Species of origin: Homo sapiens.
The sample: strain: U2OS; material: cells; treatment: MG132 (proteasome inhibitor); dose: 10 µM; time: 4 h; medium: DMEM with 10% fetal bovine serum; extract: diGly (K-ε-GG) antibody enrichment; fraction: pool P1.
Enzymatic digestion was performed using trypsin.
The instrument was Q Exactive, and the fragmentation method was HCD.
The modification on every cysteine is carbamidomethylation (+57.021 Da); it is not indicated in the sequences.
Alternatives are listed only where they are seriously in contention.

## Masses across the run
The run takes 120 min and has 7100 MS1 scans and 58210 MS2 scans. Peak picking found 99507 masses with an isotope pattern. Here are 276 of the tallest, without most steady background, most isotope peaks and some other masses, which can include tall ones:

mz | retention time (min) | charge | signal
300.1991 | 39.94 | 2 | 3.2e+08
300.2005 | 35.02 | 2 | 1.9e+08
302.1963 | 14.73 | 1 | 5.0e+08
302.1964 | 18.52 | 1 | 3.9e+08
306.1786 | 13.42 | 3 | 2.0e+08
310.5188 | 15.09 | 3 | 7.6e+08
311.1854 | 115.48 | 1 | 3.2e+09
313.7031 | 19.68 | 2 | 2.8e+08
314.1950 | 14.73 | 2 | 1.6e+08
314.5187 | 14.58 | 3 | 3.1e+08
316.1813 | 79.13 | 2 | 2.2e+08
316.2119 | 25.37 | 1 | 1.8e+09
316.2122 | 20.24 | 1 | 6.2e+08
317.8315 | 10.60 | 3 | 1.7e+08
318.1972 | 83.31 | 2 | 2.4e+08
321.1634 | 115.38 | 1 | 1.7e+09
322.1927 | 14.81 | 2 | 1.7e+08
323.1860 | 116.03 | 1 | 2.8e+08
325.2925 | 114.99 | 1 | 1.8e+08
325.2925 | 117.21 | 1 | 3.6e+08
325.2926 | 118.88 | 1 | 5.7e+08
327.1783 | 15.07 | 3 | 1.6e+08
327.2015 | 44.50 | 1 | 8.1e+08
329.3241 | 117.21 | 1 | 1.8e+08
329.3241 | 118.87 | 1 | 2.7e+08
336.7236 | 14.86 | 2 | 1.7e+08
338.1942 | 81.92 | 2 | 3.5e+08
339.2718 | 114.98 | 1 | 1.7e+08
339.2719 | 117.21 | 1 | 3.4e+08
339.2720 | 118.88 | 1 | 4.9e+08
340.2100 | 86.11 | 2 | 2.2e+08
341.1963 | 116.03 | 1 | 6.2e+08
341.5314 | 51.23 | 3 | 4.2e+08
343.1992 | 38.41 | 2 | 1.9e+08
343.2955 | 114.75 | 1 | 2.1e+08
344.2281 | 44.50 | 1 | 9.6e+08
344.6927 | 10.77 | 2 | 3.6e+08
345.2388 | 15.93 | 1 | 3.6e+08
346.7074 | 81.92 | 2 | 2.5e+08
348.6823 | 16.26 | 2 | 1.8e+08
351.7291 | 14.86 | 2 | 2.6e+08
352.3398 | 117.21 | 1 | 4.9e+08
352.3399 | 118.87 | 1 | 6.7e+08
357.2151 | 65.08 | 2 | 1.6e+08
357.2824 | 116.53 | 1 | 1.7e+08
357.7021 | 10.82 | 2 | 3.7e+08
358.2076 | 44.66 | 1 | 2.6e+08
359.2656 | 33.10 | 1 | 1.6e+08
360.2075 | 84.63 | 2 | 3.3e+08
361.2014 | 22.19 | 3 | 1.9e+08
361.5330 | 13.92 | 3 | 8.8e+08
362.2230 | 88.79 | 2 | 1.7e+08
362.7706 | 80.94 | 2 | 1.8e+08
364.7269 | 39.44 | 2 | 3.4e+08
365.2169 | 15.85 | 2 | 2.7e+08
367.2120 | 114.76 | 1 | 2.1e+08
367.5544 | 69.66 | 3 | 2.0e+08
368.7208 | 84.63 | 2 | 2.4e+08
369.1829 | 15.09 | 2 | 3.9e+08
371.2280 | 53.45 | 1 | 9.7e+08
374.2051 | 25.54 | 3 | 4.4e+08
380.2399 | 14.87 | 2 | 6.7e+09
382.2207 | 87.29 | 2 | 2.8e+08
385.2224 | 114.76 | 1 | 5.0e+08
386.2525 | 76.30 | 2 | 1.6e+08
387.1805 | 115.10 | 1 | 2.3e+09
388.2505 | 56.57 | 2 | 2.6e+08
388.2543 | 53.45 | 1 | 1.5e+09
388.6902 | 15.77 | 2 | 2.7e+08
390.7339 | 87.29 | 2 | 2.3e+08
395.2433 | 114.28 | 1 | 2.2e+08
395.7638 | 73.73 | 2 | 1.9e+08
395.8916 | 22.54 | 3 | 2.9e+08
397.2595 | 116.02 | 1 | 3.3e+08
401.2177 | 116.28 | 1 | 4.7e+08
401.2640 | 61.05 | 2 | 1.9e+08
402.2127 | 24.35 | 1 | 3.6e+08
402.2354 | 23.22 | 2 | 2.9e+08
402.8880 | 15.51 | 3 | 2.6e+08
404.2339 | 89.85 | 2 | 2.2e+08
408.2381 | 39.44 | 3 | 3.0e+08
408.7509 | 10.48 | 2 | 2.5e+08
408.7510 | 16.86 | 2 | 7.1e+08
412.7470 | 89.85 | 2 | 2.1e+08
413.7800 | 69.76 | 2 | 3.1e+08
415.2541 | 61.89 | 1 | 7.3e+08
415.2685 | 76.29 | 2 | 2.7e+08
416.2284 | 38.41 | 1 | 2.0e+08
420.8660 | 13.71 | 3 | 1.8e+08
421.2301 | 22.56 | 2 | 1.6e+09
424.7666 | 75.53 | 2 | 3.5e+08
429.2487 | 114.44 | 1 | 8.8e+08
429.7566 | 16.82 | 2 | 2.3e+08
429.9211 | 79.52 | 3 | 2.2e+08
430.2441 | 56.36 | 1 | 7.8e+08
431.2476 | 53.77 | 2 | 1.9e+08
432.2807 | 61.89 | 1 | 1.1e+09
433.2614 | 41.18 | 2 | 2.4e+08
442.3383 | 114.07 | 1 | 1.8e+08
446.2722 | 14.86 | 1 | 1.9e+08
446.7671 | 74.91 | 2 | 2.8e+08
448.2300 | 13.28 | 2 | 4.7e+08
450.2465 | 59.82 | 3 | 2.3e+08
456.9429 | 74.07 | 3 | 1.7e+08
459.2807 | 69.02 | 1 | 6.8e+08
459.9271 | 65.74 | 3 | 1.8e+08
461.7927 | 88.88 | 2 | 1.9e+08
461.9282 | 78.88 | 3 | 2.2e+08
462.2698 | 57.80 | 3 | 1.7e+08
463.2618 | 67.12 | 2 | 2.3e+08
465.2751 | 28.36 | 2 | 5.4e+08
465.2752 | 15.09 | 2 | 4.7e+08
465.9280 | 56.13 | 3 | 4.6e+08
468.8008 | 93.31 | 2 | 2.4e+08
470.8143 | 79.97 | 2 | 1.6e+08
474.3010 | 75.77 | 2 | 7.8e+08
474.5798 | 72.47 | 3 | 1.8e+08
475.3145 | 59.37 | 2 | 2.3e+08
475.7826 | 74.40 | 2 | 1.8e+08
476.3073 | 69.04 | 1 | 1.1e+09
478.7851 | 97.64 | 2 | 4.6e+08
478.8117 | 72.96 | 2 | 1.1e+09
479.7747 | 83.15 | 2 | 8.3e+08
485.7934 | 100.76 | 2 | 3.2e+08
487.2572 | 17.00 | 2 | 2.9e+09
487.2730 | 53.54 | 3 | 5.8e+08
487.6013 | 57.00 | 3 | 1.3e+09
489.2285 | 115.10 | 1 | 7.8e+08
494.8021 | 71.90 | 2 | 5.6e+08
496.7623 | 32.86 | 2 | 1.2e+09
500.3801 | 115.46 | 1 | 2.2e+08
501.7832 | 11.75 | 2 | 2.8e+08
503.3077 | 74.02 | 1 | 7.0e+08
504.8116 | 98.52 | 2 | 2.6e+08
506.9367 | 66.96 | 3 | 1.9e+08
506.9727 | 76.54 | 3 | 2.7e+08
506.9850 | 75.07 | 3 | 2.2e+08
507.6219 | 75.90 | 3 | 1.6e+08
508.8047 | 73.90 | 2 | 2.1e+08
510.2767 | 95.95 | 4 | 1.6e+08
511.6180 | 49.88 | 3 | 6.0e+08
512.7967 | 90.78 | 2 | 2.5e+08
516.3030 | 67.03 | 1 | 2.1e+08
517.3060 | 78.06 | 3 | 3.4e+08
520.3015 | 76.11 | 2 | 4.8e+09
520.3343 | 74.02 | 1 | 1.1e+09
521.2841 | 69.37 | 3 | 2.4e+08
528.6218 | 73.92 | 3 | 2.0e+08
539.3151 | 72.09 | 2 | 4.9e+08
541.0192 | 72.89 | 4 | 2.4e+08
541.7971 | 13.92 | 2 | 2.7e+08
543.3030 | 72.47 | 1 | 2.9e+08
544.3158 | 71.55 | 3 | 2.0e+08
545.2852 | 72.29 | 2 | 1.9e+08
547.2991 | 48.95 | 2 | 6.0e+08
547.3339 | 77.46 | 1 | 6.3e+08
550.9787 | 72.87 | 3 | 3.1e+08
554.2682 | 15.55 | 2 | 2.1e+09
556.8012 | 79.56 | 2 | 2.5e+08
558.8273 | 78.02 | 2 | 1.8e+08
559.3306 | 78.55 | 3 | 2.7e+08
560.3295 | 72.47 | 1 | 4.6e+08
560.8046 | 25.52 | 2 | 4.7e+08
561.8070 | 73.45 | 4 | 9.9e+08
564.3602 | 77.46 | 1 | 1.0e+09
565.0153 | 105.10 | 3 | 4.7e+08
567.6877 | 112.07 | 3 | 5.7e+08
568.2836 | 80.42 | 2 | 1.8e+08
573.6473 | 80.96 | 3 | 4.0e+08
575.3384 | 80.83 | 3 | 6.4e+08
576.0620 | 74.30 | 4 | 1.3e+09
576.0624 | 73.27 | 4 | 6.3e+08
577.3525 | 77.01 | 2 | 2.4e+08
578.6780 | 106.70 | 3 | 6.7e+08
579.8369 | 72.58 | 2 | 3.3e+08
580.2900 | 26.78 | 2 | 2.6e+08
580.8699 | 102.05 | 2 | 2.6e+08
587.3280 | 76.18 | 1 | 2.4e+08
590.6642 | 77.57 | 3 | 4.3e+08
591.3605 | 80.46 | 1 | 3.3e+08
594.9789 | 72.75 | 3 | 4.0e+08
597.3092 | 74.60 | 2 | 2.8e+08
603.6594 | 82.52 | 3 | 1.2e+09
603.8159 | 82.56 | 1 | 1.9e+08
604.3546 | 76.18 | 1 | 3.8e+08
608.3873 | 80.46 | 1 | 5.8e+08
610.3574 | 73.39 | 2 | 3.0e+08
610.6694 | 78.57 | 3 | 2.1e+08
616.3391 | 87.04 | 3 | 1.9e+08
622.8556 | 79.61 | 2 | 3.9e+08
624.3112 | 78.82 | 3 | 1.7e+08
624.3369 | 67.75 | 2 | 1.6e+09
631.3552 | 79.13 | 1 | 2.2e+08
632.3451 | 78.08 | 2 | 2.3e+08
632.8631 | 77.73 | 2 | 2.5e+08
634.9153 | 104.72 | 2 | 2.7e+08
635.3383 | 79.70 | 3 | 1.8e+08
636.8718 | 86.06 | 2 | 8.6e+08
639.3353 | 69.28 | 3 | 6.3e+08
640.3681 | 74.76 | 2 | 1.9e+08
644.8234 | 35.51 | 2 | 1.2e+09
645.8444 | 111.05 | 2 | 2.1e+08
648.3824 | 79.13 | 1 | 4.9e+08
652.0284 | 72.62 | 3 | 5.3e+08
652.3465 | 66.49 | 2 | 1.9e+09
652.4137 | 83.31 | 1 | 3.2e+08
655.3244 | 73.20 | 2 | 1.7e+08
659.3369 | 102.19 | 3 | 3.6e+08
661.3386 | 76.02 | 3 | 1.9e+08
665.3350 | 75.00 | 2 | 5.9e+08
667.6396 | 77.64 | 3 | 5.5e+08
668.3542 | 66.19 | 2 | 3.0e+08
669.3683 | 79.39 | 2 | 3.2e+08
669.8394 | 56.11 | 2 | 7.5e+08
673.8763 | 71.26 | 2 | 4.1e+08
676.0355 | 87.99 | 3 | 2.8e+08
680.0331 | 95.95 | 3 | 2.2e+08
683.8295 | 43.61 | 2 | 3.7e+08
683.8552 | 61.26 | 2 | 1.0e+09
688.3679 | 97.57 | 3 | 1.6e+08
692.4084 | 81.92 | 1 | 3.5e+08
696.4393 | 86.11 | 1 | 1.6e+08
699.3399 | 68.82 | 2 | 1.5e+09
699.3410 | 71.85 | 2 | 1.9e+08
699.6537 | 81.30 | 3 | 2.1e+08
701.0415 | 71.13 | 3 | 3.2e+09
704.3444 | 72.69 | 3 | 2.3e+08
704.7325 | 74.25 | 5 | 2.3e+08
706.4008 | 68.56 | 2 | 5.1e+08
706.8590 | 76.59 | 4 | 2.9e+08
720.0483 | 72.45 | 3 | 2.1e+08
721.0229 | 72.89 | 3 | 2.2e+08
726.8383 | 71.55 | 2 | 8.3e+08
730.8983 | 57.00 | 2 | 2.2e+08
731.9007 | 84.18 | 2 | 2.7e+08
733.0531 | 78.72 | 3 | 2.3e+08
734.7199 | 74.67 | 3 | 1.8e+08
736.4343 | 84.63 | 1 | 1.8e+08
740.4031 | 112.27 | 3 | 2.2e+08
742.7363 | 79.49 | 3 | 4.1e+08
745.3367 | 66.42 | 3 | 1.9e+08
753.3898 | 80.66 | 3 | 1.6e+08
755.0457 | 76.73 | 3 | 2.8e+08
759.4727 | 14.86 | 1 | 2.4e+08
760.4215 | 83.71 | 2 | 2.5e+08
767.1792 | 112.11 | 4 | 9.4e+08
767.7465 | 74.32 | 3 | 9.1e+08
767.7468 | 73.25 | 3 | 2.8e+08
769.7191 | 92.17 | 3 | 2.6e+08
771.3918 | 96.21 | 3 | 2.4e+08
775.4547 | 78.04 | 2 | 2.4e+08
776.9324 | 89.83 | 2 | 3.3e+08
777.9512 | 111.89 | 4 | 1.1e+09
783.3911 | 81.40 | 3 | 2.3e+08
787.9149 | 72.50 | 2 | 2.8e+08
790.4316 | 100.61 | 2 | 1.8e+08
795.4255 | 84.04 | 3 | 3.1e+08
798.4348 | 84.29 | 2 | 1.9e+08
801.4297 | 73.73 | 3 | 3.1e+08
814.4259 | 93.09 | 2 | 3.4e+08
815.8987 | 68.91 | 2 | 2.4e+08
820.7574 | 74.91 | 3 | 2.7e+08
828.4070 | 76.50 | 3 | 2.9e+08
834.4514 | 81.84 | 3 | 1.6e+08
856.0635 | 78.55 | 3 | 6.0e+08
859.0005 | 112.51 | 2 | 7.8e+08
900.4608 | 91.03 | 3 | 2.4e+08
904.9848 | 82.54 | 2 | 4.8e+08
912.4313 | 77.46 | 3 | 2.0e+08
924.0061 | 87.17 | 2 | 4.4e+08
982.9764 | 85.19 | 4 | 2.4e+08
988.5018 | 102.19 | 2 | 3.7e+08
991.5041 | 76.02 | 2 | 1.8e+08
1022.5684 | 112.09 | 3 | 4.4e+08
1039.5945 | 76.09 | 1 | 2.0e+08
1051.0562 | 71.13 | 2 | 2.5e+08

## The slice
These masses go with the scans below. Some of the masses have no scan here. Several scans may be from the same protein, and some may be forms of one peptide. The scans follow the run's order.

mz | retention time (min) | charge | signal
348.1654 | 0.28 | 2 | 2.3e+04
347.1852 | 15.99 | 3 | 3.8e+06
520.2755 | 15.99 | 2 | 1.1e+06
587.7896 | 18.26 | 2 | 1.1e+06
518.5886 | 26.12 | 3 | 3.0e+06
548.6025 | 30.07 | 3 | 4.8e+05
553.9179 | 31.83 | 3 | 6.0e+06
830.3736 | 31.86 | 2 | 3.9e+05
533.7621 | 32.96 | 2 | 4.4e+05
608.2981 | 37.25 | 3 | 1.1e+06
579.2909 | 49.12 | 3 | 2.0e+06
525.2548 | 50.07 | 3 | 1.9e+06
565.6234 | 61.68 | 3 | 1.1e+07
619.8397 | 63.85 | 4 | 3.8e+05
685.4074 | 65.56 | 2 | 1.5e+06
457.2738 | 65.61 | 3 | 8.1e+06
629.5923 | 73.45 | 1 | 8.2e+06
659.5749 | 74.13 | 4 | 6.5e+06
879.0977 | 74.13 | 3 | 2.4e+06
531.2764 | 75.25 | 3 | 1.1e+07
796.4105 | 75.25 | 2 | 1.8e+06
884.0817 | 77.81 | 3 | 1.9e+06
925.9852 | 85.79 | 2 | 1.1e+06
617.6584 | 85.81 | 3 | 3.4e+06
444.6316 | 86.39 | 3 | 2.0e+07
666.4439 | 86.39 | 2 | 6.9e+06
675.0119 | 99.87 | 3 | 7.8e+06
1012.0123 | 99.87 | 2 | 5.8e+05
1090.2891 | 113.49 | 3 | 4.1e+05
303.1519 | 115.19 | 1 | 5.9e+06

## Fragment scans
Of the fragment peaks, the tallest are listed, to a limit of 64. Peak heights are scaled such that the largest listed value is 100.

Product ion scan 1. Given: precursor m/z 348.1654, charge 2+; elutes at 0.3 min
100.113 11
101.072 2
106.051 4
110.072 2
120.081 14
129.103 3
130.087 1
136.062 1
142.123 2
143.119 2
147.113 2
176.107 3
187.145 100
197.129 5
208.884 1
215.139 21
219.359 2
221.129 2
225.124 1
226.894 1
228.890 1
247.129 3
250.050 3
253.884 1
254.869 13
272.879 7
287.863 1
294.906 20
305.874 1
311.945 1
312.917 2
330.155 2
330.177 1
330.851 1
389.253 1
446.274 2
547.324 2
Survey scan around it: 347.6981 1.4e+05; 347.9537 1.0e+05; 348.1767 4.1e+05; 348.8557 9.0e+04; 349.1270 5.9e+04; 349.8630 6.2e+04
Candidates: no reliable match

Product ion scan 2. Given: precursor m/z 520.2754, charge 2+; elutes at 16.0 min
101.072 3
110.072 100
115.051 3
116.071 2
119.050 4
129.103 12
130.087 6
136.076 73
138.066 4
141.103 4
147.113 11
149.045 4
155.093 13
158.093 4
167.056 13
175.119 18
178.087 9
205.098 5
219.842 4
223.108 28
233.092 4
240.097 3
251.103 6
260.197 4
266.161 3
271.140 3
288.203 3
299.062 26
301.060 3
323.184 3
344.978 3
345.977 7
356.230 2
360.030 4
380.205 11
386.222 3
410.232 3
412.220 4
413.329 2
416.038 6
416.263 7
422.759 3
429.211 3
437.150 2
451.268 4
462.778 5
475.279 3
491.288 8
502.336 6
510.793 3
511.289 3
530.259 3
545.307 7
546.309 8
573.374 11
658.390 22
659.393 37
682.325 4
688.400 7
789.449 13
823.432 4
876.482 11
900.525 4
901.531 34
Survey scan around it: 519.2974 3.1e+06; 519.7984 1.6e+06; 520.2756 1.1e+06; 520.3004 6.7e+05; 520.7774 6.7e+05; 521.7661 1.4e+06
Candidates: {"YSTDAK[GG]IK": "high"}
Source protein: Centlein (CNTLN, Q9NXG0)
Identified fragments:
* 147.113 = y1
* 260.197 = y2
* 502.336 = y3
* 573.374 = y4
* 688.400 = y5
* 789.449 = y6
* 876.482 = y7
* 251.103 = b2
* 129.103 = y1-H2O
* 130.087 = y1-NH3
* 386.222 = y6-H2O^2
* 233.092 = b2-H2O
* 223.108 = a2
* 429.211 = internal DAK[GG]
* 530.259 = internal TDAK[GG]
* 136.076 = immonium Y

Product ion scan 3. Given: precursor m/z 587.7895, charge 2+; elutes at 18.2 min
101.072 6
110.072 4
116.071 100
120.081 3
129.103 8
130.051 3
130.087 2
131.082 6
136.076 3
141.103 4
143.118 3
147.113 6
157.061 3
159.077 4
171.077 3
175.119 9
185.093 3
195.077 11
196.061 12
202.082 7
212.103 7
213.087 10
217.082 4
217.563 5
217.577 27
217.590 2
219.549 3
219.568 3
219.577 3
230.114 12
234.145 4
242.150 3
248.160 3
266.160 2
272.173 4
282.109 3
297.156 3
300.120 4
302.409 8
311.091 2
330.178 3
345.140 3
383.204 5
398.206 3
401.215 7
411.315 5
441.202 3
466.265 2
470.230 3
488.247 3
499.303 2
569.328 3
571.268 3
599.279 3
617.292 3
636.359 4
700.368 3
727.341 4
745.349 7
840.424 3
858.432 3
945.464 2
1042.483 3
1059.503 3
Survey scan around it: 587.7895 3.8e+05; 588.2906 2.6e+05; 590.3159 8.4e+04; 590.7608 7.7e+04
Candidates: {"GTK[GG]SEQLSNP": "high"}
Source protein: Histone deacetylase 2 (HDAC2, Q92769)
Identified fragments:
* 116.071 = y1
* 230.114 = y2
* 159.077 = b2
* 401.215 = b3
* 488.247 = b4
* 617.292 = b5
* 745.349 = b6
* 858.432 = b7
* 945.464 = b8
* 1059.503 = b9
* 212.103 = y2-H2O
* 213.087 = y2-NH3
* 300.120 = y3-NH3
* 383.204 = b3-H2O
* 599.279 = b5-H2O
* 727.341 = b6-H2O
* 840.424 = b7-H2O
* 1042.483 = b9-NH3
* 131.082 = a2
* 202.082 = internal SN
* 217.082 = internal SE
* 242.150 = internal QL
* 330.178 = internal K[GG]S
* 345.140 = internal SEQ
* 101.072 = immonium Q

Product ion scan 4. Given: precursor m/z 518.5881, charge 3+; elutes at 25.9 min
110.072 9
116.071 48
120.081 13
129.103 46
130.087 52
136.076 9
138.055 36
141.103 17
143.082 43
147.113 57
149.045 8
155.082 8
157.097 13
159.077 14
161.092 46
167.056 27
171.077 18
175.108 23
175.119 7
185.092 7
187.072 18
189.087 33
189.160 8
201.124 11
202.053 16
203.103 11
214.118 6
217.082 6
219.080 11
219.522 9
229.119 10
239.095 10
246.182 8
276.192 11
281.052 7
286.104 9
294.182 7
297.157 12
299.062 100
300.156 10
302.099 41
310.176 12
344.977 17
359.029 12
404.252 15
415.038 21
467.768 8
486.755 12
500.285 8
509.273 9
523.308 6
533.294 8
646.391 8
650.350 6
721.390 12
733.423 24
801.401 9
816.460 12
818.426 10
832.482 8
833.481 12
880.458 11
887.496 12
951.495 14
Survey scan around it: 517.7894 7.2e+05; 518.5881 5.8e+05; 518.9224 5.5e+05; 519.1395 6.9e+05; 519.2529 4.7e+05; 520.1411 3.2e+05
Candidates: {"STDADLAM[Oxidation]SK[GG]SAVK": "high"}
Source protein: Bridging integrator 3 (BIN3, Q9NQY0)
Identified fragments:
* 147.113 = y1
* 246.182 = y2
* 404.252 = y4
* 646.391 = y5
* 733.423 = y6
* 880.458 = y7
* 951.495 = y8
* 189.087 = b2
* 129.103 = y1-H2O
* 130.087 = y1-NH3
* 816.460 = y7-CH4SO
* 887.496 = y8-CH4SO
* 171.077 = b2-H2O
* 286.104 = b3-H2O
* 161.092 = a2
* 300.156 = internal ADL
* 302.099 = internal DAD
* 500.285 = internal K[GG]SAV

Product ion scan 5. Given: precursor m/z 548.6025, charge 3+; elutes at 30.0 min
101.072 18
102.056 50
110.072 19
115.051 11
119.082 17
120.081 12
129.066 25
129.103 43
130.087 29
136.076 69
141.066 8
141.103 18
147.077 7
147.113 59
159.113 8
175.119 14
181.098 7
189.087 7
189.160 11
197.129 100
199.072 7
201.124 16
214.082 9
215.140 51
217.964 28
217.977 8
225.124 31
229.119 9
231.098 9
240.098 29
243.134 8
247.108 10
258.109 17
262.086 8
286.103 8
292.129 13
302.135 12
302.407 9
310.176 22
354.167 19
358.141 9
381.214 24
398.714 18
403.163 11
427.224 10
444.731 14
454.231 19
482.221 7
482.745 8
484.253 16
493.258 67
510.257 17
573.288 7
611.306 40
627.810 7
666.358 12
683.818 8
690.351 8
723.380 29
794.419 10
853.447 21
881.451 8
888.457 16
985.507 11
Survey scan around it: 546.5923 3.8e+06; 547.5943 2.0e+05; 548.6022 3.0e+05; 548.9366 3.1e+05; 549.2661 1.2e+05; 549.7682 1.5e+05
Candidates: {"ELEQYQK[GG]TEAYK": "high"}
Source protein: High mobility group protein 20A (HMG20A, Q9NP66)
Identified fragments:
* 147.113 = y1
* 310.176 = y2
* 381.214 = y3
* 510.257 = y4
* 611.306 = y5
* 853.447 = y6
* 427.224 = y6^2
* 243.134 = b2
* 129.103 = y1-H2O
* 130.087 = y1-NH3
* 147.077 = y2-NH3^2
* 482.745 = y7-NH3^2
* 627.810 = y9-H2O^2
* 225.124 = b2-H2O
* 354.167 = b3-H2O
* 482.221 = b4-H2O
* 102.056 = a1
* 215.140 = a2
* 302.135 = internal TEA
* 101.072 = immonium Q
* 136.076 = immonium Y

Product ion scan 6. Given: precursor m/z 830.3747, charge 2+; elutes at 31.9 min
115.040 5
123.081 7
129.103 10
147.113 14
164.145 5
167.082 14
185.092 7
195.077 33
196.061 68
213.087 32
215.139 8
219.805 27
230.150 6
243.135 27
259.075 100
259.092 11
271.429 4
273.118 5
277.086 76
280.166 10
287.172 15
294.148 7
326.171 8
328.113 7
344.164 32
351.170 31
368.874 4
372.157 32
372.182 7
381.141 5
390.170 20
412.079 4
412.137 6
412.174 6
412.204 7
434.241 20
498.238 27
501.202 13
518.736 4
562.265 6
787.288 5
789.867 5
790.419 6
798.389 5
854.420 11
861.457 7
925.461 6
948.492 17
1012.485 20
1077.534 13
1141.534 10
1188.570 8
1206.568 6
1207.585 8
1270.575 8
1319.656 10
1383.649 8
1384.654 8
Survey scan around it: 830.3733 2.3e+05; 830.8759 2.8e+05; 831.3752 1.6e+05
Candidates: {"EM[Oxidation]IEESANK[GG]FGM[Oxidation]K": "high"}
Source protein: Cell division control protein 45 homolog (CDC45, O75419)
Identified fragments:
* 147.113 = y1
* 294.148 = y2
* 351.170 = y3
* 498.238 = y4
* 854.420 = y6
* 925.461 = y7
* 1012.485 = y8
* 1141.534 = y9
* 1270.575 = y10
* 1383.649 = y11
* 277.086 = b2
* 390.170 = b3
* 129.103 = y1-H2O
* 230.150 = y2-CH4SO
* 287.172 = y3-CH4SO
* 434.241 = y4-CH4SO
* 790.419 = y6-CH4SO
* 861.457 = y7-CH4SO
* 948.492 = y8-CH4SO
* 1077.534 = y9-CH4SO
* 562.265 = y9-H2O^2
* 1319.656 = y11-CH4SO
* 213.087 = b2-CH4SO
* 259.075 = b2-H2O
* 326.171 = b3-CH4SO
* 372.157 = b3-H2O
* 501.202 = b4-H2O
* 215.139 = internal IE-CO
* 243.135 = internal IE
* 259.092 = internal EE
* 273.118 = internal SAN
* 1384.654 = y11+i

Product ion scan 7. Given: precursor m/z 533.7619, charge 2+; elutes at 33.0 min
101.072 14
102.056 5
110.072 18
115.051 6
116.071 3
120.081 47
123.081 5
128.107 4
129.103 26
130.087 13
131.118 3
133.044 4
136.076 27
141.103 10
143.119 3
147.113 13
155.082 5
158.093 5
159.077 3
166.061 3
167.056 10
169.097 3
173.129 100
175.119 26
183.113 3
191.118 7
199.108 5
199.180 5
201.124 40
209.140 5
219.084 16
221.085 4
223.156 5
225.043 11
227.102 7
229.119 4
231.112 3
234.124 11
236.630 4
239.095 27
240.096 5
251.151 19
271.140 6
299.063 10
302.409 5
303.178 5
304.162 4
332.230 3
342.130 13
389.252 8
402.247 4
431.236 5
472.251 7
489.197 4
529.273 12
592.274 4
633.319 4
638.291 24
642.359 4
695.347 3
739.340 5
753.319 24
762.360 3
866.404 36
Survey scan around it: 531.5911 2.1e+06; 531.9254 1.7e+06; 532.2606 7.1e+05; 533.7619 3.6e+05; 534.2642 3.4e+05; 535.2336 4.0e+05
Candidates: {"TVIDYNGER": "fairly high"}
Source protein: Protein disulfide-isomerase (P4HB, P07237)
Identified fragments:
* 175.119 = y1
* 304.162 = y2
* 638.291 = y5
* 753.319 = y6
* 866.404 = y7
* 201.124 = b2
* 158.093 = y1-NH3
* 183.113 = b2-H2O
* 173.129 = a2
* 102.056 = immonium E
* 136.076 = immonium Y

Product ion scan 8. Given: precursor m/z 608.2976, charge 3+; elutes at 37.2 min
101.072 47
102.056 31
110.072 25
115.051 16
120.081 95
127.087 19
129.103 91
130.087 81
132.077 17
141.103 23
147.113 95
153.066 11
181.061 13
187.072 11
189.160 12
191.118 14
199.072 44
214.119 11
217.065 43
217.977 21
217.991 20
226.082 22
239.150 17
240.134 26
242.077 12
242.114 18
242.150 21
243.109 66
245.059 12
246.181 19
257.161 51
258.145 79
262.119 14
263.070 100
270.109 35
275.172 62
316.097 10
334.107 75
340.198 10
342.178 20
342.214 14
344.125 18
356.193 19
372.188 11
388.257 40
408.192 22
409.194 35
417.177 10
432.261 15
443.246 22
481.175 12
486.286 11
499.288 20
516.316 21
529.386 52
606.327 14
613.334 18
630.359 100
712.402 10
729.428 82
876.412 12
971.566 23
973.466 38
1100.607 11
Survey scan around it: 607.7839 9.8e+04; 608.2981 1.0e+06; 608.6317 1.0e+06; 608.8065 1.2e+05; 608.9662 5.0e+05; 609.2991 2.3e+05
Candidates: {"M[Oxidation]DAFNQEK[GG]VNQIQK": "high"}
Source protein: Bridging integrator 3 (BIN3, Q9NQY0)
Identified fragments:
* 147.113 = y1
* 275.172 = y2
* 388.257 = y3
* 516.316 = y4
* 630.359 = y5
* 729.428 = y6
* 971.566 = y7
* 486.286 = y7^2
* 1100.607 = y8
* 263.070 = b2
* 334.107 = b3
* 481.175 = b4
* 129.103 = y1-H2O
* 130.087 = y1-NH3
* 257.161 = y2-H2O
* 258.145 = y2-NH3
* 499.288 = y4-NH3
* 613.334 = y5-NH3
* 712.402 = y6-NH3
* 606.327 = y9-NH3^2
* 199.072 = b2-CH4SO
* 245.059 = b2-H2O
* 270.109 = b3-CH4SO
* 316.097 = b3-H2O
* 417.177 = b4-CH4SO
* 187.072 = internal DA
* 214.119 = internal VN
* 242.150 = internal QI
* 243.109 = internal NQ
* 262.119 = internal FN
* 342.178 = internal VNQ
* 342.214 = internal K[GG]V
* 356.193 = internal NQI
* 372.188 = internal EK[GG]
* 101.072 = immonium Q
* 102.056 = immonium E
* 120.081 = immonium F

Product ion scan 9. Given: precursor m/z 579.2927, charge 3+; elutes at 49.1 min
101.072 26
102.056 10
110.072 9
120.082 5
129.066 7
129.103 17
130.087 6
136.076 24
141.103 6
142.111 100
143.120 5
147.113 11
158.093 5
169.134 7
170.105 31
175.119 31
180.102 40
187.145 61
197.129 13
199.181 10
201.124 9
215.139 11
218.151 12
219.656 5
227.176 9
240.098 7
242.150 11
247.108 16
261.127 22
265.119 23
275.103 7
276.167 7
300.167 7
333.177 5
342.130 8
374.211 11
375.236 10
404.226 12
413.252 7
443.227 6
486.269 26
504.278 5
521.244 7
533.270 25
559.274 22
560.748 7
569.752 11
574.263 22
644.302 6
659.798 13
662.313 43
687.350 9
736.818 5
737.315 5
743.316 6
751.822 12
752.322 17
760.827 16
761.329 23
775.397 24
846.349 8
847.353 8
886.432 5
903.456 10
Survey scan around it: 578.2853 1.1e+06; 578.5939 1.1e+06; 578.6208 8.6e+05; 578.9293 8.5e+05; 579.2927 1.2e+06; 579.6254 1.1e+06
Candidates: {"EYGK[GG]LQQLEEQTR": "high"}
Source protein: Bridging integrator 3 (BIN3, Q9NQY0)
Identified fragments:
* 175.119 = y1
* 276.167 = y2
* 404.226 = y3
* 533.270 = y4
* 662.313 = y5
* 775.397 = y6
* 903.456 = y7
* 158.093 = y1-NH3
* 644.302 = y5-H2O
* 886.432 = y7-NH3
* 443.227 = y7-H2O^2
* 275.103 = b2-H2O
* 574.263 = b4-H2O
* 687.350 = b5-H2O
* 102.056 = a1
* 265.119 = a2
* 413.252 = internal GK[GG]L
* 101.072 = immonium Q
* 136.076 = immonium Y

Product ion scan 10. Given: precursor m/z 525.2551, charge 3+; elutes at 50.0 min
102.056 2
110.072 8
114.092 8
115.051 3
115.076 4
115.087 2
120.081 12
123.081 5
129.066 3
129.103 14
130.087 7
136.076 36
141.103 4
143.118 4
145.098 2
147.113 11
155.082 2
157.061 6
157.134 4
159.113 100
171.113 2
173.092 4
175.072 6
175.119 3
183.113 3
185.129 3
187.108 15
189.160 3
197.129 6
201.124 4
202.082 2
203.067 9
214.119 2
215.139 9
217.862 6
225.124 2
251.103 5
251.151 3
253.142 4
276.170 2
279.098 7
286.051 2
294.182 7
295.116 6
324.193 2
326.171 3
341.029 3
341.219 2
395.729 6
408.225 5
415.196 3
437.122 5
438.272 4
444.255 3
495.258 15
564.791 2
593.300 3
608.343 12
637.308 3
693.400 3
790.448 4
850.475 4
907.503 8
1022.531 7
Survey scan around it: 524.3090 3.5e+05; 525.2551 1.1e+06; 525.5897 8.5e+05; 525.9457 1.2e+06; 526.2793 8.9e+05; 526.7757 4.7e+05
Candidates: {"SVSDYDGK[GG]LSNFK": "high"}
Source protein: Protein disulfide-isomerase (P4HB, P07237)
Identified fragments:
* 147.113 = y1
* 294.182 = y2
* 408.225 = y3
* 495.258 = y4
* 608.343 = y5
* 850.475 = y6
* 907.503 = y7
* 1022.531 = y8
* 593.300 = y9^2
* 187.108 = b2
* 129.103 = y1-H2O
* 130.087 = y1-NH3
* 276.170 = y2-H2O
* 159.113 = a2
* 175.072 = internal SD-CO
* 183.113 = internal LS-H2O
* 201.124 = internal LS
* 202.082 = internal SN
* 203.067 = internal SD
* 251.103 = internal DY-CO
* 279.098 = internal DY
* 415.196 = internal DGK[GG]
* 120.081 = immonium F
* 136.076 = immonium Y

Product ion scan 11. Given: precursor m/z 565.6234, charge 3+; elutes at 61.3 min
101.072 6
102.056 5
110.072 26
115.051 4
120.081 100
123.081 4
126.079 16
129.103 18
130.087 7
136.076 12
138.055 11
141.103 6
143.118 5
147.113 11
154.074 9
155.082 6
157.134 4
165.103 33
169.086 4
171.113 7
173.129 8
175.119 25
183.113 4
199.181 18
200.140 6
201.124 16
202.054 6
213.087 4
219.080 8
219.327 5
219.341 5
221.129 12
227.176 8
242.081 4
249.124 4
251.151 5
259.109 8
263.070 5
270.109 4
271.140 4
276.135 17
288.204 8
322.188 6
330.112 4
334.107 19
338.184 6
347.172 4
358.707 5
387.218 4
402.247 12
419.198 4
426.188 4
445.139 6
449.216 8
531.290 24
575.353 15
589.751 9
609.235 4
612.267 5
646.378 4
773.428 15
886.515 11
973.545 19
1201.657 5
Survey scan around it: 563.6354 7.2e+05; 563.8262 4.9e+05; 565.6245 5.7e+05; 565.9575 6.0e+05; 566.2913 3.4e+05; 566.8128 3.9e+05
Candidates: {"FQAM[Oxidation]DISLK[GG]ENLR": "high"}
Source protein: Cell division control protein 45 homolog (CDC45, O75419)
Identified fragments:
* 175.119 = y1
* 288.204 = y2
* 402.247 = y3
* 531.290 = y4
* 773.428 = y5
* 387.218 = y5^2
* 886.515 = y6
* 973.545 = y7
* 1201.657 = y9
* 276.135 = b2
* 347.172 = b3
* 609.235 = b5
* 259.109 = b2-NH3
* 334.107 = internal AM[Oxidation]D
* 101.072 = immonium Q
* 102.056 = immonium E
* 120.081 = immonium F

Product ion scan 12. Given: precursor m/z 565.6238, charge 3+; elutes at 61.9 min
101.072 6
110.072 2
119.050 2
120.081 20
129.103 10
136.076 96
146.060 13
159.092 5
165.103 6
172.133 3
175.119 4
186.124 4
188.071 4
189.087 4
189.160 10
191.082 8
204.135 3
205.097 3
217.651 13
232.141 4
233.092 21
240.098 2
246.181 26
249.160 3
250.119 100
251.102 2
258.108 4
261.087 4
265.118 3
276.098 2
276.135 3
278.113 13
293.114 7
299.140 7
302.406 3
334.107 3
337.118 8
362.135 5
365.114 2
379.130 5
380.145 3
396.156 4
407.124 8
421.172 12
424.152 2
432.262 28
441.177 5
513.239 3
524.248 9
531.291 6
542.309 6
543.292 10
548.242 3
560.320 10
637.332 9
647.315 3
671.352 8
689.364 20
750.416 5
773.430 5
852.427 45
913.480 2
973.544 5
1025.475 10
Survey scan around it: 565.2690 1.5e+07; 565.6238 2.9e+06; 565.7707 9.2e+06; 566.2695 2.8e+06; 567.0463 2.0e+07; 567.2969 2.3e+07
Same precursor as scan 11. The peaks in common include scan 11's b2, y1, y4, y5 and y7.
Candidates: {"FQAM[Oxidation]DISLK[GG]ENLR": "fairly high"}
Source protein: Cell division control protein 45 homolog (CDC45, O75419)
Identified fragments:
* 175.119 = y1
* 531.291 = y4
* 773.430 = y5
* 973.544 = y7
* 276.135 = b2
* 647.315 = b10^2
* 101.072 = immonium Q
* 120.081 = immonium F

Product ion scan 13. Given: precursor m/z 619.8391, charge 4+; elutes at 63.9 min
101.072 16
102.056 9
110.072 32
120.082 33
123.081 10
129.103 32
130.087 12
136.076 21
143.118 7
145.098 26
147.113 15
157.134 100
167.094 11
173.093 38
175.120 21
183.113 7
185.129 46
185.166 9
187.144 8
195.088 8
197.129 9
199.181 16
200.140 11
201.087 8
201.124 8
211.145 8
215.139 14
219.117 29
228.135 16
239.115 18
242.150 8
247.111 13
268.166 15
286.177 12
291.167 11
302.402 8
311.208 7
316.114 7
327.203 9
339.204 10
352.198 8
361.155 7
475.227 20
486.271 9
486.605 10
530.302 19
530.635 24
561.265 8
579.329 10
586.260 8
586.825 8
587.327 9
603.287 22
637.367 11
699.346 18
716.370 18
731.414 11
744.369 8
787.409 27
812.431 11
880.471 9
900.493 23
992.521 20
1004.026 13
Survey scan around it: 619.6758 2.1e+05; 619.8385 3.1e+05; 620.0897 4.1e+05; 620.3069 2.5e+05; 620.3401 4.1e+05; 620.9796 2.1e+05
Candidates: {"ALTALTEQQHQK[GG]IIALQNGER": "fairly high"}
Source protein: Class E basic helix-loop-helix protein 41 (BHLHE41, Q9C0J9)
Identified fragments:
* 175.120 = y1
* 475.227 = y4
* 603.287 = y5
* 716.370 = y6
* 787.409 = y7
* 900.493 = y8
* 1004.026 = y16^2
* 185.129 = b2
* 286.177 = b3
* 586.260 = y5-NH3
* 699.346 = y6-NH3
* 880.471 = y14-NH3^2
* 268.166 = b3-H2O
* 339.204 = b4-H2O
* 157.134 = a2
* 101.072 = immonium Q
* 102.056 = immonium E
* 110.072 = immonium H

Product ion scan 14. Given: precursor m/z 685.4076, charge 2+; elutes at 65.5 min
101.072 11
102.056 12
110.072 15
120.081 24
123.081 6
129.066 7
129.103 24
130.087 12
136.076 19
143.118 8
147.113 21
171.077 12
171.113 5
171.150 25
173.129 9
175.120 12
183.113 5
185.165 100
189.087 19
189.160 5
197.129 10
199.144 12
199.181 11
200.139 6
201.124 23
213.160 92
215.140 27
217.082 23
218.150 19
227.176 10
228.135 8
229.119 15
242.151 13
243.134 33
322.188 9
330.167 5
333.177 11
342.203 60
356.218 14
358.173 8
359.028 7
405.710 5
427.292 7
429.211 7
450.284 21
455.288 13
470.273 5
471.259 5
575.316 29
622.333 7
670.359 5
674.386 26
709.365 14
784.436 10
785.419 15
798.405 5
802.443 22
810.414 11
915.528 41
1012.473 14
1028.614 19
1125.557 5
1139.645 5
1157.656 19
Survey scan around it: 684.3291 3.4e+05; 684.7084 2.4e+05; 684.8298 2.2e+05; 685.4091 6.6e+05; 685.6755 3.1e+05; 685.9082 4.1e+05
Candidates: {"VLEILQVK[GG]DAK": "high"}
Source protein: Centlein (CNTLN, Q9NXG0)
Identified fragments:
* 147.113 = y1
* 218.150 = y2
* 333.177 = y3
* 575.316 = y4
* 674.386 = y5
* 802.443 = y6
* 915.528 = y7
* 1028.614 = y8
* 1157.656 = y9
* 213.160 = b2
* 342.203 = b3
* 455.288 = b4
* 129.103 = y1-H2O
* 130.087 = y1-NH3
* 200.139 = y2-H2O
* 201.124 = y2-NH3
* 784.436 = y6-H2O
* 785.419 = y6-NH3
* 1139.645 = y9-H2O
* 185.165 = a2
* 427.292 = a4
* 199.181 = internal IL-CO
* 215.140 = internal LE-CO
* 227.176 = internal IL
* 228.135 = internal QV
* 242.151 = internal LQ
* 243.134 = internal LE
* 356.218 = internal LEI
* 358.173 = internal K[GG]D
* 429.211 = internal K[GG]DA
* 470.273 = internal QVK[GG]
* 101.072 = immonium Q
* 102.056 = immonium E

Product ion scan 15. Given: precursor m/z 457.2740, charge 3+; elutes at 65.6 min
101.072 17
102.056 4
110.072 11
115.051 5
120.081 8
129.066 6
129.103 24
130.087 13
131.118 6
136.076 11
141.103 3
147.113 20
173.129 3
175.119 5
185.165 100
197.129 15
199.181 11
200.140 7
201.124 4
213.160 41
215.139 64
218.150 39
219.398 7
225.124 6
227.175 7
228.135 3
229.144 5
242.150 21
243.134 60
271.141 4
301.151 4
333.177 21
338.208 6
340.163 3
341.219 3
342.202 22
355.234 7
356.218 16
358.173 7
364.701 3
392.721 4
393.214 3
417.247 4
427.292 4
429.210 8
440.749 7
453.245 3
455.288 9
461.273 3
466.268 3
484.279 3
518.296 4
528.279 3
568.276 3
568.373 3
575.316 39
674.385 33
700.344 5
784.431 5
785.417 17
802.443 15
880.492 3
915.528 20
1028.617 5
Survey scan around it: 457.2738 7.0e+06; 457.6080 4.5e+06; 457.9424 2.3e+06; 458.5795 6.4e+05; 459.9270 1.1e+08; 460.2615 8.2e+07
Same neutral mass as scan 14, at another charge and at about the same time. Shared peaks include scan 14's y1, y2, y3, y4, y5, y6, y7 and y8.
Candidates: {"VLEILQVK[GG]DAK": "high"}
Source protein: Centlein (CNTLN, Q9NXG0)
Identified fragments:
* 147.113 = y1
* 218.150 = y2
* 333.177 = y3
* 575.316 = y4
* 674.385 = y5
* 802.443 = y6
* 915.528 = y7
* 1028.617 = y8
* 213.160 = b2
* 342.202 = b3
* 455.288 = b4
* 568.373 = b5
* 129.103 = y1-H2O
* 130.087 = y1-NH3
* 200.140 = y2-H2O
* 201.124 = y2-NH3
* 784.431 = y6-H2O
* 785.417 = y6-NH3
* 392.721 = y6-H2O^2
* 393.214 = y6-NH3^2
* 185.165 = a2
* 427.292 = a4
* 199.181 = internal IL-CO
* 215.139 = internal LE-CO
* 225.124 = internal LE-H2O
* 227.175 = internal IL
* 228.135 = internal QV
* 242.150 = internal LQ
* 243.134 = internal LE
* 338.208 = internal LEI-H2O
* 341.219 = internal LQV
* 355.234 = internal ILQ
* 356.218 = internal LEI
* 358.173 = internal K[GG]D
* 429.210 = internal K[GG]DA
* 484.279 = internal EILQ
* 528.279 = internal VK[GG]DA
* 101.072 = immonium Q
* 102.056 = immonium E

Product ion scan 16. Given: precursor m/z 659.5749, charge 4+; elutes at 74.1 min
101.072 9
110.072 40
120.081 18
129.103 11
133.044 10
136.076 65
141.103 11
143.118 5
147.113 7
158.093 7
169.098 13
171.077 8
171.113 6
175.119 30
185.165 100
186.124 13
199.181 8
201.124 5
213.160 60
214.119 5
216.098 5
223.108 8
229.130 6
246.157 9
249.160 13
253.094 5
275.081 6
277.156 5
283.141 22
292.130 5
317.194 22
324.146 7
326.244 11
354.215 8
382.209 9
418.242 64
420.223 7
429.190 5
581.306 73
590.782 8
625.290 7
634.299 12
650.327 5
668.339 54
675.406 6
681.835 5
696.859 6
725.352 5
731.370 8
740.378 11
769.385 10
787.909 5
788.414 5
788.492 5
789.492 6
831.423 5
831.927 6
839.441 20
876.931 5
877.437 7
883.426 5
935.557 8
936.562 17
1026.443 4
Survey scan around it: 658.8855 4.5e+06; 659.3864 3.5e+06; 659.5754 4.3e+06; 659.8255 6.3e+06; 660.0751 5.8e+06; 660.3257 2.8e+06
Candidates: {"LVLYQHWSLHDSLCNTSYTAAR": "high"}
Source protein: Cell division control protein 45 homolog (CDC45, O75419)
Identified fragments:
* 175.119 = y1
* 246.157 = y2
* 317.194 = y3
* 418.242 = y4
* 581.306 = y5
* 668.339 = y6
* 769.385 = y7
* 883.426 = y8
* 213.160 = b2
* 326.244 = b3
* 696.859 = b11^2
* 740.378 = b12^2
* 876.931 = b14^2
* 158.093 = y1-NH3
* 229.130 = y2-NH3
* 650.327 = y6-H2O
* 1026.443 = y9-NH3
* 731.370 = b12-H2O^2
* 787.909 = b13-H2O^2
* 185.165 = a2
* 201.124 = internal SL
* 216.098 = internal NT
* 249.160 = internal LY-CO
* 253.094 = internal HD
* 275.081 = internal CN
* 277.156 = internal LY
* 292.130 = internal YQ
* 324.146 = internal HW
* 429.190 = internal YQH
* 101.072 = immonium Q
* 110.072 = immonium H
* 133.044 = immonium C(cam)
* 136.076 = immonium Y
* 788.414 = b13-H2O^2+i
* 877.437 = b14^2+i

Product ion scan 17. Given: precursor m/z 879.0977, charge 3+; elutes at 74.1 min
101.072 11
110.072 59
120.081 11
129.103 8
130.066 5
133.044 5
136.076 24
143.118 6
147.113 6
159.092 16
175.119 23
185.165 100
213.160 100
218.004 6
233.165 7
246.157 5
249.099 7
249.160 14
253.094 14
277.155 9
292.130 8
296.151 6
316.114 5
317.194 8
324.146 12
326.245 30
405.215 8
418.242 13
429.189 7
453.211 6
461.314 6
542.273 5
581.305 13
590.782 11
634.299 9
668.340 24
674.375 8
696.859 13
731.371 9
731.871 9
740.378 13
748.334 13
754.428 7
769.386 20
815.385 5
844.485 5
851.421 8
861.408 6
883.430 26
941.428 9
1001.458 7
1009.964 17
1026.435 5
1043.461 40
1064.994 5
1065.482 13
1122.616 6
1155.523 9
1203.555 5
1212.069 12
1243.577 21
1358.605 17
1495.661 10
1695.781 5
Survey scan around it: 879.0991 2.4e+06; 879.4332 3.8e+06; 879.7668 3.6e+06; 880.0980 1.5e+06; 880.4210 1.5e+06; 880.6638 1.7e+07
Same neutral mass as scan 16, in a different charge state and at about the same time. Shared peaks include scan 16's y1, y2, y3, y4, y5, y6, y7 and y8.
Candidates: {"LVLYQHWSLHDSLCNTSYTAAR": "high"}
Source protein: Cell division control protein 45 homolog (CDC45, O75419)
Identified fragments:
* 175.119 = y1
* 246.157 = y2
* 317.194 = y3
* 418.242 = y4
* 581.305 = y5
* 668.340 = y6
* 769.386 = y7
* 883.430 = y8
* 1043.461 = y9
* 1243.577 = y11
* 1358.605 = y12
* 1495.661 = y13
* 748.334 = y13^2
* 1695.781 = y15
* 941.428 = y16^2
* 1009.964 = y17^2
* 1155.523 = y19^2
* 1212.069 = y20^2
* 213.160 = b2
* 326.245 = b3
* 754.428 = b6
* 696.859 = b11^2
* 740.378 = b12^2
* 1026.435 = y9-NH3
* 1001.458 = y17-NH3^2
* 1064.994 = y18-H2O^2
* 1065.482 = y18-NH3^2
* 1203.555 = y20-NH3^2
* 1122.616 = b9-H2O
* 731.371 = b12-H2O^2
* 185.165 = a2
* 249.160 = internal LY-CO
* 253.094 = internal HD
* 277.155 = internal LY
* 292.130 = internal YQ
* 296.151 = internal HW-CO
* 324.146 = internal HW
* 405.215 = internal LYQ
* 429.189 = internal YQH
* 453.211 = internal SLHD
* 542.273 = internal LYQH
* 101.072 = immonium Q
* 110.072 = immonium H
* 133.044 = immonium C(cam)
* 136.076 = immonium Y
* 159.092 = immonium W
* 731.871 = b12-H2O^2+i

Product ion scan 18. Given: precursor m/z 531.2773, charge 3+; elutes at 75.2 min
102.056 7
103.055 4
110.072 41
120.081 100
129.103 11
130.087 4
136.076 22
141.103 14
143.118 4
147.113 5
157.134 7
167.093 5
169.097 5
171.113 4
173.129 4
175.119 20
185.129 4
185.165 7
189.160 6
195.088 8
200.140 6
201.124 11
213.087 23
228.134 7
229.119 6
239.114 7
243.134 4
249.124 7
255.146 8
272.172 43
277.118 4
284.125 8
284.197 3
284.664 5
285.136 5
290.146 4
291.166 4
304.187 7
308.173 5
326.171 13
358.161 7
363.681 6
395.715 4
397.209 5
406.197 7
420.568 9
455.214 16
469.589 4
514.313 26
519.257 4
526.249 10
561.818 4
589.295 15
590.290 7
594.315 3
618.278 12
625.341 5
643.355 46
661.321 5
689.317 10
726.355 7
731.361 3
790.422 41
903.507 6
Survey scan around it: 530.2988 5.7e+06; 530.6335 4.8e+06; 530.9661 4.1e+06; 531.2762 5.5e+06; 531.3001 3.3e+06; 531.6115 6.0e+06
Candidates: {"APDLEYLFEK[GG]PR": "high"}
Source protein: Succinate dehydrogenase assembly factor 2, mitochondrial (SDHAF2, Q9NX18)
Identified fragments:
* 175.119 = y1
* 272.172 = y2
* 514.313 = y3
* 643.355 = y4
* 790.422 = y5
* 395.715 = y5^2
* 903.507 = y6
* 169.097 = b2
* 284.125 = b3
* 397.209 = b4
* 526.249 = b5
* 689.317 = b6
* 255.146 = y2-NH3
* 625.341 = y4-H2O
* 141.103 = a2
* 661.321 = a6
* 201.124 = internal DL-CO
* 213.087 = internal PD
* 229.119 = internal DL
* 243.134 = internal LE
* 249.124 = internal FE-CO
* 277.118 = internal FE
* 326.171 = internal PDL
* 358.161 = internal DLE
* 406.197 = internal LEY
* 455.214 = internal PDLE
* 519.257 = internal FEK[GG]
* 618.278 = internal PDLEY
* 731.361 = internal PDLEYL
* 102.056 = immonium E
* 120.081 = immonium F
* 136.076 = immonium Y

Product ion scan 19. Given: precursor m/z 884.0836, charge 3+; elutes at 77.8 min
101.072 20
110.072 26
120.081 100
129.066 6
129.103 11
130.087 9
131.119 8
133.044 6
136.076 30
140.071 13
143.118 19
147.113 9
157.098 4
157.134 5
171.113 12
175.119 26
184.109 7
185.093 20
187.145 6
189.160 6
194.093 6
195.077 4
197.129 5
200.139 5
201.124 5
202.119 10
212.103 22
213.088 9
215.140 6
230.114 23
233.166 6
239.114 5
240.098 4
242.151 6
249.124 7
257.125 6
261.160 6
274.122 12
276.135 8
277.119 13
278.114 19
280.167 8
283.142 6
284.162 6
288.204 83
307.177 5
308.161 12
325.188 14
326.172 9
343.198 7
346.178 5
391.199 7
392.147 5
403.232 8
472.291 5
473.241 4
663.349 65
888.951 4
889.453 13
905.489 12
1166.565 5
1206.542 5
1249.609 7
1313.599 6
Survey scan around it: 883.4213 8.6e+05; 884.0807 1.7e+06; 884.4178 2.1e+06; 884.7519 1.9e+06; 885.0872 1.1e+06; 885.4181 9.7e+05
Candidates: {"QTLFEDSFQQIM[Oxidation]NM[Oxidation]K[GG]PYDLR": "fairly high"}
Source protein: NEDD4-like E3 ubiquitin-protein ligase WWP2 (WWP2, O00308)
Identified fragments:
* 175.119 = y1
* 288.204 = y2
* 403.232 = y3
* 202.119 = y3^2
* 663.349 = y5
* 905.489 = y6
* 1166.565 = y8
* 1313.599 = y9
* 230.114 = b2
* 343.198 = b3
* 1249.609 = y9-CH4SO
* 212.103 = b2-H2O
* 213.088 = b2-NH3
* 325.188 = b3-H2O
* 326.172 = b3-NH3
* 473.241 = b4-NH3
* 1206.542 = b10-H2O
* 101.072 = a1
* 187.145 = internal TL-CO
* 197.129 = internal TL-H2O
* 215.140 = internal TL
* 233.166 = internal LF-CO
* 242.151 = internal QI
* 249.124 = internal FE-CO
* 257.125 = internal QQ
* 261.160 = internal LF
* 276.135 = internal FQ
* 277.119 = internal FE
* 392.147 = internal FED
* 120.081 = immonium F
* 136.076 = immonium Y

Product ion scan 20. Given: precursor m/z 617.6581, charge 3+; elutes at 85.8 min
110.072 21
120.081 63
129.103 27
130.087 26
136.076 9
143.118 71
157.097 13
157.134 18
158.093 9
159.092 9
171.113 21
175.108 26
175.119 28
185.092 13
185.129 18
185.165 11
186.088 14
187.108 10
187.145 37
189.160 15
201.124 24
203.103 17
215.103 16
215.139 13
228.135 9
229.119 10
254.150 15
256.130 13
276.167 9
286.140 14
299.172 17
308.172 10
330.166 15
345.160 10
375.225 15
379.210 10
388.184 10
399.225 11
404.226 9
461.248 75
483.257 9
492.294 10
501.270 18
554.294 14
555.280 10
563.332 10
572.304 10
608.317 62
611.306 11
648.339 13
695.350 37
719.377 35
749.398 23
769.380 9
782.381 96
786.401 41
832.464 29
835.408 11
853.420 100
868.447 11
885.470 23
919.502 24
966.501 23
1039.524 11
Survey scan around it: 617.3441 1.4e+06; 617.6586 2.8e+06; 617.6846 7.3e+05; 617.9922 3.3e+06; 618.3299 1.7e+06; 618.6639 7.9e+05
Candidates: {"TTANLAVDVIASSFGQTR": "high"}
Source protein: Arginase-2, mitochondrial (ARG2, P78540)
Identified fragments:
* 175.119 = y1
* 276.167 = y2
* 404.226 = y3
* 461.248 = y4
* 608.317 = y5
* 695.350 = y6
* 782.381 = y7
* 853.420 = y8
* 966.501 = y9
* 203.103 = b2
* 388.184 = b4
* 501.270 = b5
* 572.304 = b6
* 786.401 = b8
* 885.470 = b9
* 158.093 = y1-NH3
* 835.408 = y8-H2O
* 185.092 = b2-H2O
* 256.130 = b3-H2O
* 483.257 = b5-H2O
* 554.294 = b6-H2O
* 555.280 = b6-NH3
* 769.380 = b8-NH3
* 868.447 = b9-NH3
* 175.108 = a2
* 143.118 = internal AV-CO
* 157.134 = internal LA-CO
* 171.113 = internal AV
* 185.129 = internal LA
* 186.088 = internal AN
* 187.108 = internal VD-CO
* 215.103 = internal VD
* 228.135 = internal NL
* 286.140 = internal AVD
* 299.172 = internal ANL
* 399.225 = internal LAVD
* 120.081 = immonium F

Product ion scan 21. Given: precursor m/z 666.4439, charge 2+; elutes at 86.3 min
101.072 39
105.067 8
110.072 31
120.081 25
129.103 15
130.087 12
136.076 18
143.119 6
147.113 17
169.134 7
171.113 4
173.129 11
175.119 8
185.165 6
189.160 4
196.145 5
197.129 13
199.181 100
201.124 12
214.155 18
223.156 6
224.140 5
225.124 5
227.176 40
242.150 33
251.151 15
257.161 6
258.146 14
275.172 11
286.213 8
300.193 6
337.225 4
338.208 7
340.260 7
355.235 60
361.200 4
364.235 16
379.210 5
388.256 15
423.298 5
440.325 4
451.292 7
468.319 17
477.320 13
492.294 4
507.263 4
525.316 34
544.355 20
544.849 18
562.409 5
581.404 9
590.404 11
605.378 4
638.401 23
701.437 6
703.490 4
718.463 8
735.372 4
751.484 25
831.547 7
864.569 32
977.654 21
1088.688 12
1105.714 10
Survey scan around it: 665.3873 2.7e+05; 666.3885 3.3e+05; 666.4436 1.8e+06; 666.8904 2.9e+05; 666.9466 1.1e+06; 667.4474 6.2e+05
Candidates: {"LIQLLLLHLQK": "high"}
Source protein: Integrator complex subunit 5 (INTS5, Q6P9B9)
Identified fragments:
* 147.113 = y1
* 275.172 = y2
* 388.256 = y3
* 525.316 = y4
* 638.401 = y5
* 751.484 = y6
* 864.569 = y7
* 977.654 = y8
* 1105.714 = y9
* 227.176 = b2
* 355.235 = b3
* 468.319 = b4
* 581.404 = b5
* 129.103 = y1-H2O
* 130.087 = y1-NH3
* 257.161 = y2-H2O
* 258.146 = y2-NH3
* 1088.688 = y9-NH3
* 544.849 = y9-NH3^2
* 337.225 = b3-H2O
* 338.208 = b3-NH3
* 451.292 = b4-NH3
* 199.181 = a2
* 440.325 = a4
* 214.155 = internal IQ-CO
* 223.156 = internal LH-CO
* 242.150 = internal IQ
* 251.151 = internal LH
* 340.260 = internal LLL
* 364.235 = internal LLH
* 379.210 = internal HLQ
* 477.320 = internal LLLH
* 492.294 = internal LHLQ
* 101.072 = immonium Q
* 110.072 = immonium H

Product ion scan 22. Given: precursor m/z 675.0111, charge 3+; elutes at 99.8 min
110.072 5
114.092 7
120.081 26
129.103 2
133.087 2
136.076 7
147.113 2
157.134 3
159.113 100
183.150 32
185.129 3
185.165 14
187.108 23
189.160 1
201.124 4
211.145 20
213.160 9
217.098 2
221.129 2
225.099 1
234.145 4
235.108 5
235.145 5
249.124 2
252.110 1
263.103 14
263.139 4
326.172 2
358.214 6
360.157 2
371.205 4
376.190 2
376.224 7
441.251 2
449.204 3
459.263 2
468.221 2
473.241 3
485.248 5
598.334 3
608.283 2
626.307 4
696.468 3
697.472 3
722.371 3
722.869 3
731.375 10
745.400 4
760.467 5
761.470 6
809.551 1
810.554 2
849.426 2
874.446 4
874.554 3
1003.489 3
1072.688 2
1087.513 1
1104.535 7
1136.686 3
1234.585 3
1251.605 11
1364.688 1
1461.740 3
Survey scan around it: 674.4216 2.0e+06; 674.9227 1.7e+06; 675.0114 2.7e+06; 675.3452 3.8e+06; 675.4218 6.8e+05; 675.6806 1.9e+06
Candidates: {"SVFDIPIFTEEFLNHSK": "high"}
Source protein: High mobility group protein 20A (HMG20A, Q9NP66)
Identified fragments:
* 147.113 = y1
* 234.145 = y2
* 371.205 = y3
* 485.248 = y4
* 598.334 = y5
* 745.400 = y6
* 874.446 = y7
* 1003.489 = y8
* 1104.535 = y9
* 1251.605 = y10
* 626.307 = y10^2
* 1364.688 = y11
* 1461.740 = y12
* 731.375 = y12^2
* 187.108 = b2
* 449.204 = b4
* 129.103 = y1-H2O
* 468.221 = y4-NH3
* 1087.513 = y9-NH3
* 1234.585 = y10-NH3
* 722.371 = y12-H2O^2
* 159.113 = a2
* 183.150 = internal IP-CO
* 211.145 = internal IP
* 221.129 = internal FT-CO
* 225.099 = internal HS
* 235.108 = internal FD-CO
* 249.124 = internal FT
* 252.110 = internal NH
* 263.103 = internal FD
* 326.172 = internal DIP
* 358.214 = internal PIF
* 376.190 = internal FDI
* 459.263 = internal PIFT
* 473.241 = internal FDIP
* 110.072 = immonium H
* 120.081 = immonium F
* 722.869 = y12-H2O^2+i

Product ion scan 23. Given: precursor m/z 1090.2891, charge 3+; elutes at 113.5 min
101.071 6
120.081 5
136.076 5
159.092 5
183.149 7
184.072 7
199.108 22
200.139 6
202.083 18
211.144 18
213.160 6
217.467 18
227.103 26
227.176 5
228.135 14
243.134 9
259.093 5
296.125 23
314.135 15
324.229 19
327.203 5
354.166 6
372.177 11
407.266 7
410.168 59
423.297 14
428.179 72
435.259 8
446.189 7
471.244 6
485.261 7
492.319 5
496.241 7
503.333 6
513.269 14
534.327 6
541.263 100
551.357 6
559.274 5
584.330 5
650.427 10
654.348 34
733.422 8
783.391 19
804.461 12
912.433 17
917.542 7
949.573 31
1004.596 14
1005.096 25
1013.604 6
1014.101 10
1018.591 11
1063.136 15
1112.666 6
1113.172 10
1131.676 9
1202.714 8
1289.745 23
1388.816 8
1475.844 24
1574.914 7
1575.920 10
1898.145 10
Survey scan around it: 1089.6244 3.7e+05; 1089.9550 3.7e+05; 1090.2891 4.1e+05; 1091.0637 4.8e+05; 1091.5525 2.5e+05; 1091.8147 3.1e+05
Candidates: no reliable match

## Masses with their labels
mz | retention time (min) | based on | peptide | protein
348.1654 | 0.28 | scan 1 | unassigned | -
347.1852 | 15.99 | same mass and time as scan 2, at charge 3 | YSTDAK[GG]IK | CNTLN
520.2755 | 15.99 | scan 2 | YSTDAK[GG]IK | CNTLN
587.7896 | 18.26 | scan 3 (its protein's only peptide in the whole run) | GTK[GG]SEQLSNP | HDAC2 (rests on one peptide)
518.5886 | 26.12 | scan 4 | STDADLAM[Oxidation]SK[GG]SAVK | BIN3
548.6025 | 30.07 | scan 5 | ELEQYQK[GG]TEAYK | HMG20A
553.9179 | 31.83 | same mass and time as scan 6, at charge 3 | EM[Oxidation]IEESANK[GG]FGM[Oxidation]K | CDC45
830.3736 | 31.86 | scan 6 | EM[Oxidation]IEESANK[GG]FGM[Oxidation]K | CDC45
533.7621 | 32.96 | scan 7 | TVIDYNGER | P4HB
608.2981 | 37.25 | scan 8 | M[Oxidation]DAFNQEK[GG]VNQIQK | BIN3
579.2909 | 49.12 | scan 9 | EYGK[GG]LQQLEEQTR | BIN3
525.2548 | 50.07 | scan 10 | SVSDYDGK[GG]LSNFK | P4HB
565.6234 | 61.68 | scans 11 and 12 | FQAM[Oxidation]DISLK[GG]ENLR | CDC45
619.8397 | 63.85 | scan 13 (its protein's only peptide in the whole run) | ALTALTEQQHQK[GG]IIALQNGER | BHLHE41 (rests on one peptide)
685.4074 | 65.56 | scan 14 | VLEILQVK[GG]DAK | CNTLN
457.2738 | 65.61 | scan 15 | VLEILQVK[GG]DAK | CNTLN
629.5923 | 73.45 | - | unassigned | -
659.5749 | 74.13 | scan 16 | LVLYQHWSLHDSLCNTSYTAAR | CDC45
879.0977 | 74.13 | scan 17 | LVLYQHWSLHDSLCNTSYTAAR | CDC45
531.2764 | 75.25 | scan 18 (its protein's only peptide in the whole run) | APDLEYLFEK[GG]PR | SDHAF2 (rests on one peptide)
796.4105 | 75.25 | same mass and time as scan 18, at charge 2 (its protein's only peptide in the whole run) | APDLEYLFEK[GG]PR | SDHAF2 (rests on one peptide)
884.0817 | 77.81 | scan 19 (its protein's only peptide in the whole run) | QTLFEDSFQQIM[Oxidation]NM[Oxidation]K[GG]PYDLR | WWP2 (rests on one peptide)
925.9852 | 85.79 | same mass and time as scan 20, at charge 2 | TTANLAVDVIASSFGQTR | ARG2
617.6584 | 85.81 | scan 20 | TTANLAVDVIASSFGQTR | ARG2
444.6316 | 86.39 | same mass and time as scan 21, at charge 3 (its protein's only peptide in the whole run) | LIQLLLLHLQK | INTS5 (rests on one peptide)
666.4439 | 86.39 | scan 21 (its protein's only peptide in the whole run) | LIQLLLLHLQK | INTS5 (rests on one peptide)
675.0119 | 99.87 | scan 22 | SVFDIPIFTEEFLNHSK | HMG20A
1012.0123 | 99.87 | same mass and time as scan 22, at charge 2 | SVFDIPIFTEEFLNHSK | HMG20A
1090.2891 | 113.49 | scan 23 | unassigned | -
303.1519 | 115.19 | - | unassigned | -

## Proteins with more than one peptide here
- Scans 2, 14 and 15: 2 peptides of Centlein (CNTLN, Q9NXG0). These scans cover residues 162-172 and 276-283 of its 1405 residues.
- Scans 4, 8 and 9: 3 peptides of Bridging integrator 3 (BIN3, Q9NQY0). These scans cover residues 27-39, 48-61 and 92-105 of its 253 residues.
- Scans 5 and 22: 2 peptides of High mobility group protein 20A (HMG20A, Q9NP66). These scans cover residues 166-177 and 214-230 of its 347 residues.
- Scans 6, 11, 12, 16 and 17: 3 peptides of Cell division control protein 45 homolog (CDC45, O75419). These scans cover residues 278-299 and 329-354 of its 566 residues.
- Scans 7 and 10: 2 peptides of Protein disulfide-isomerase (P4HB, P07237). These scans cover residues 264-276 and 453-461 of its 508 residues.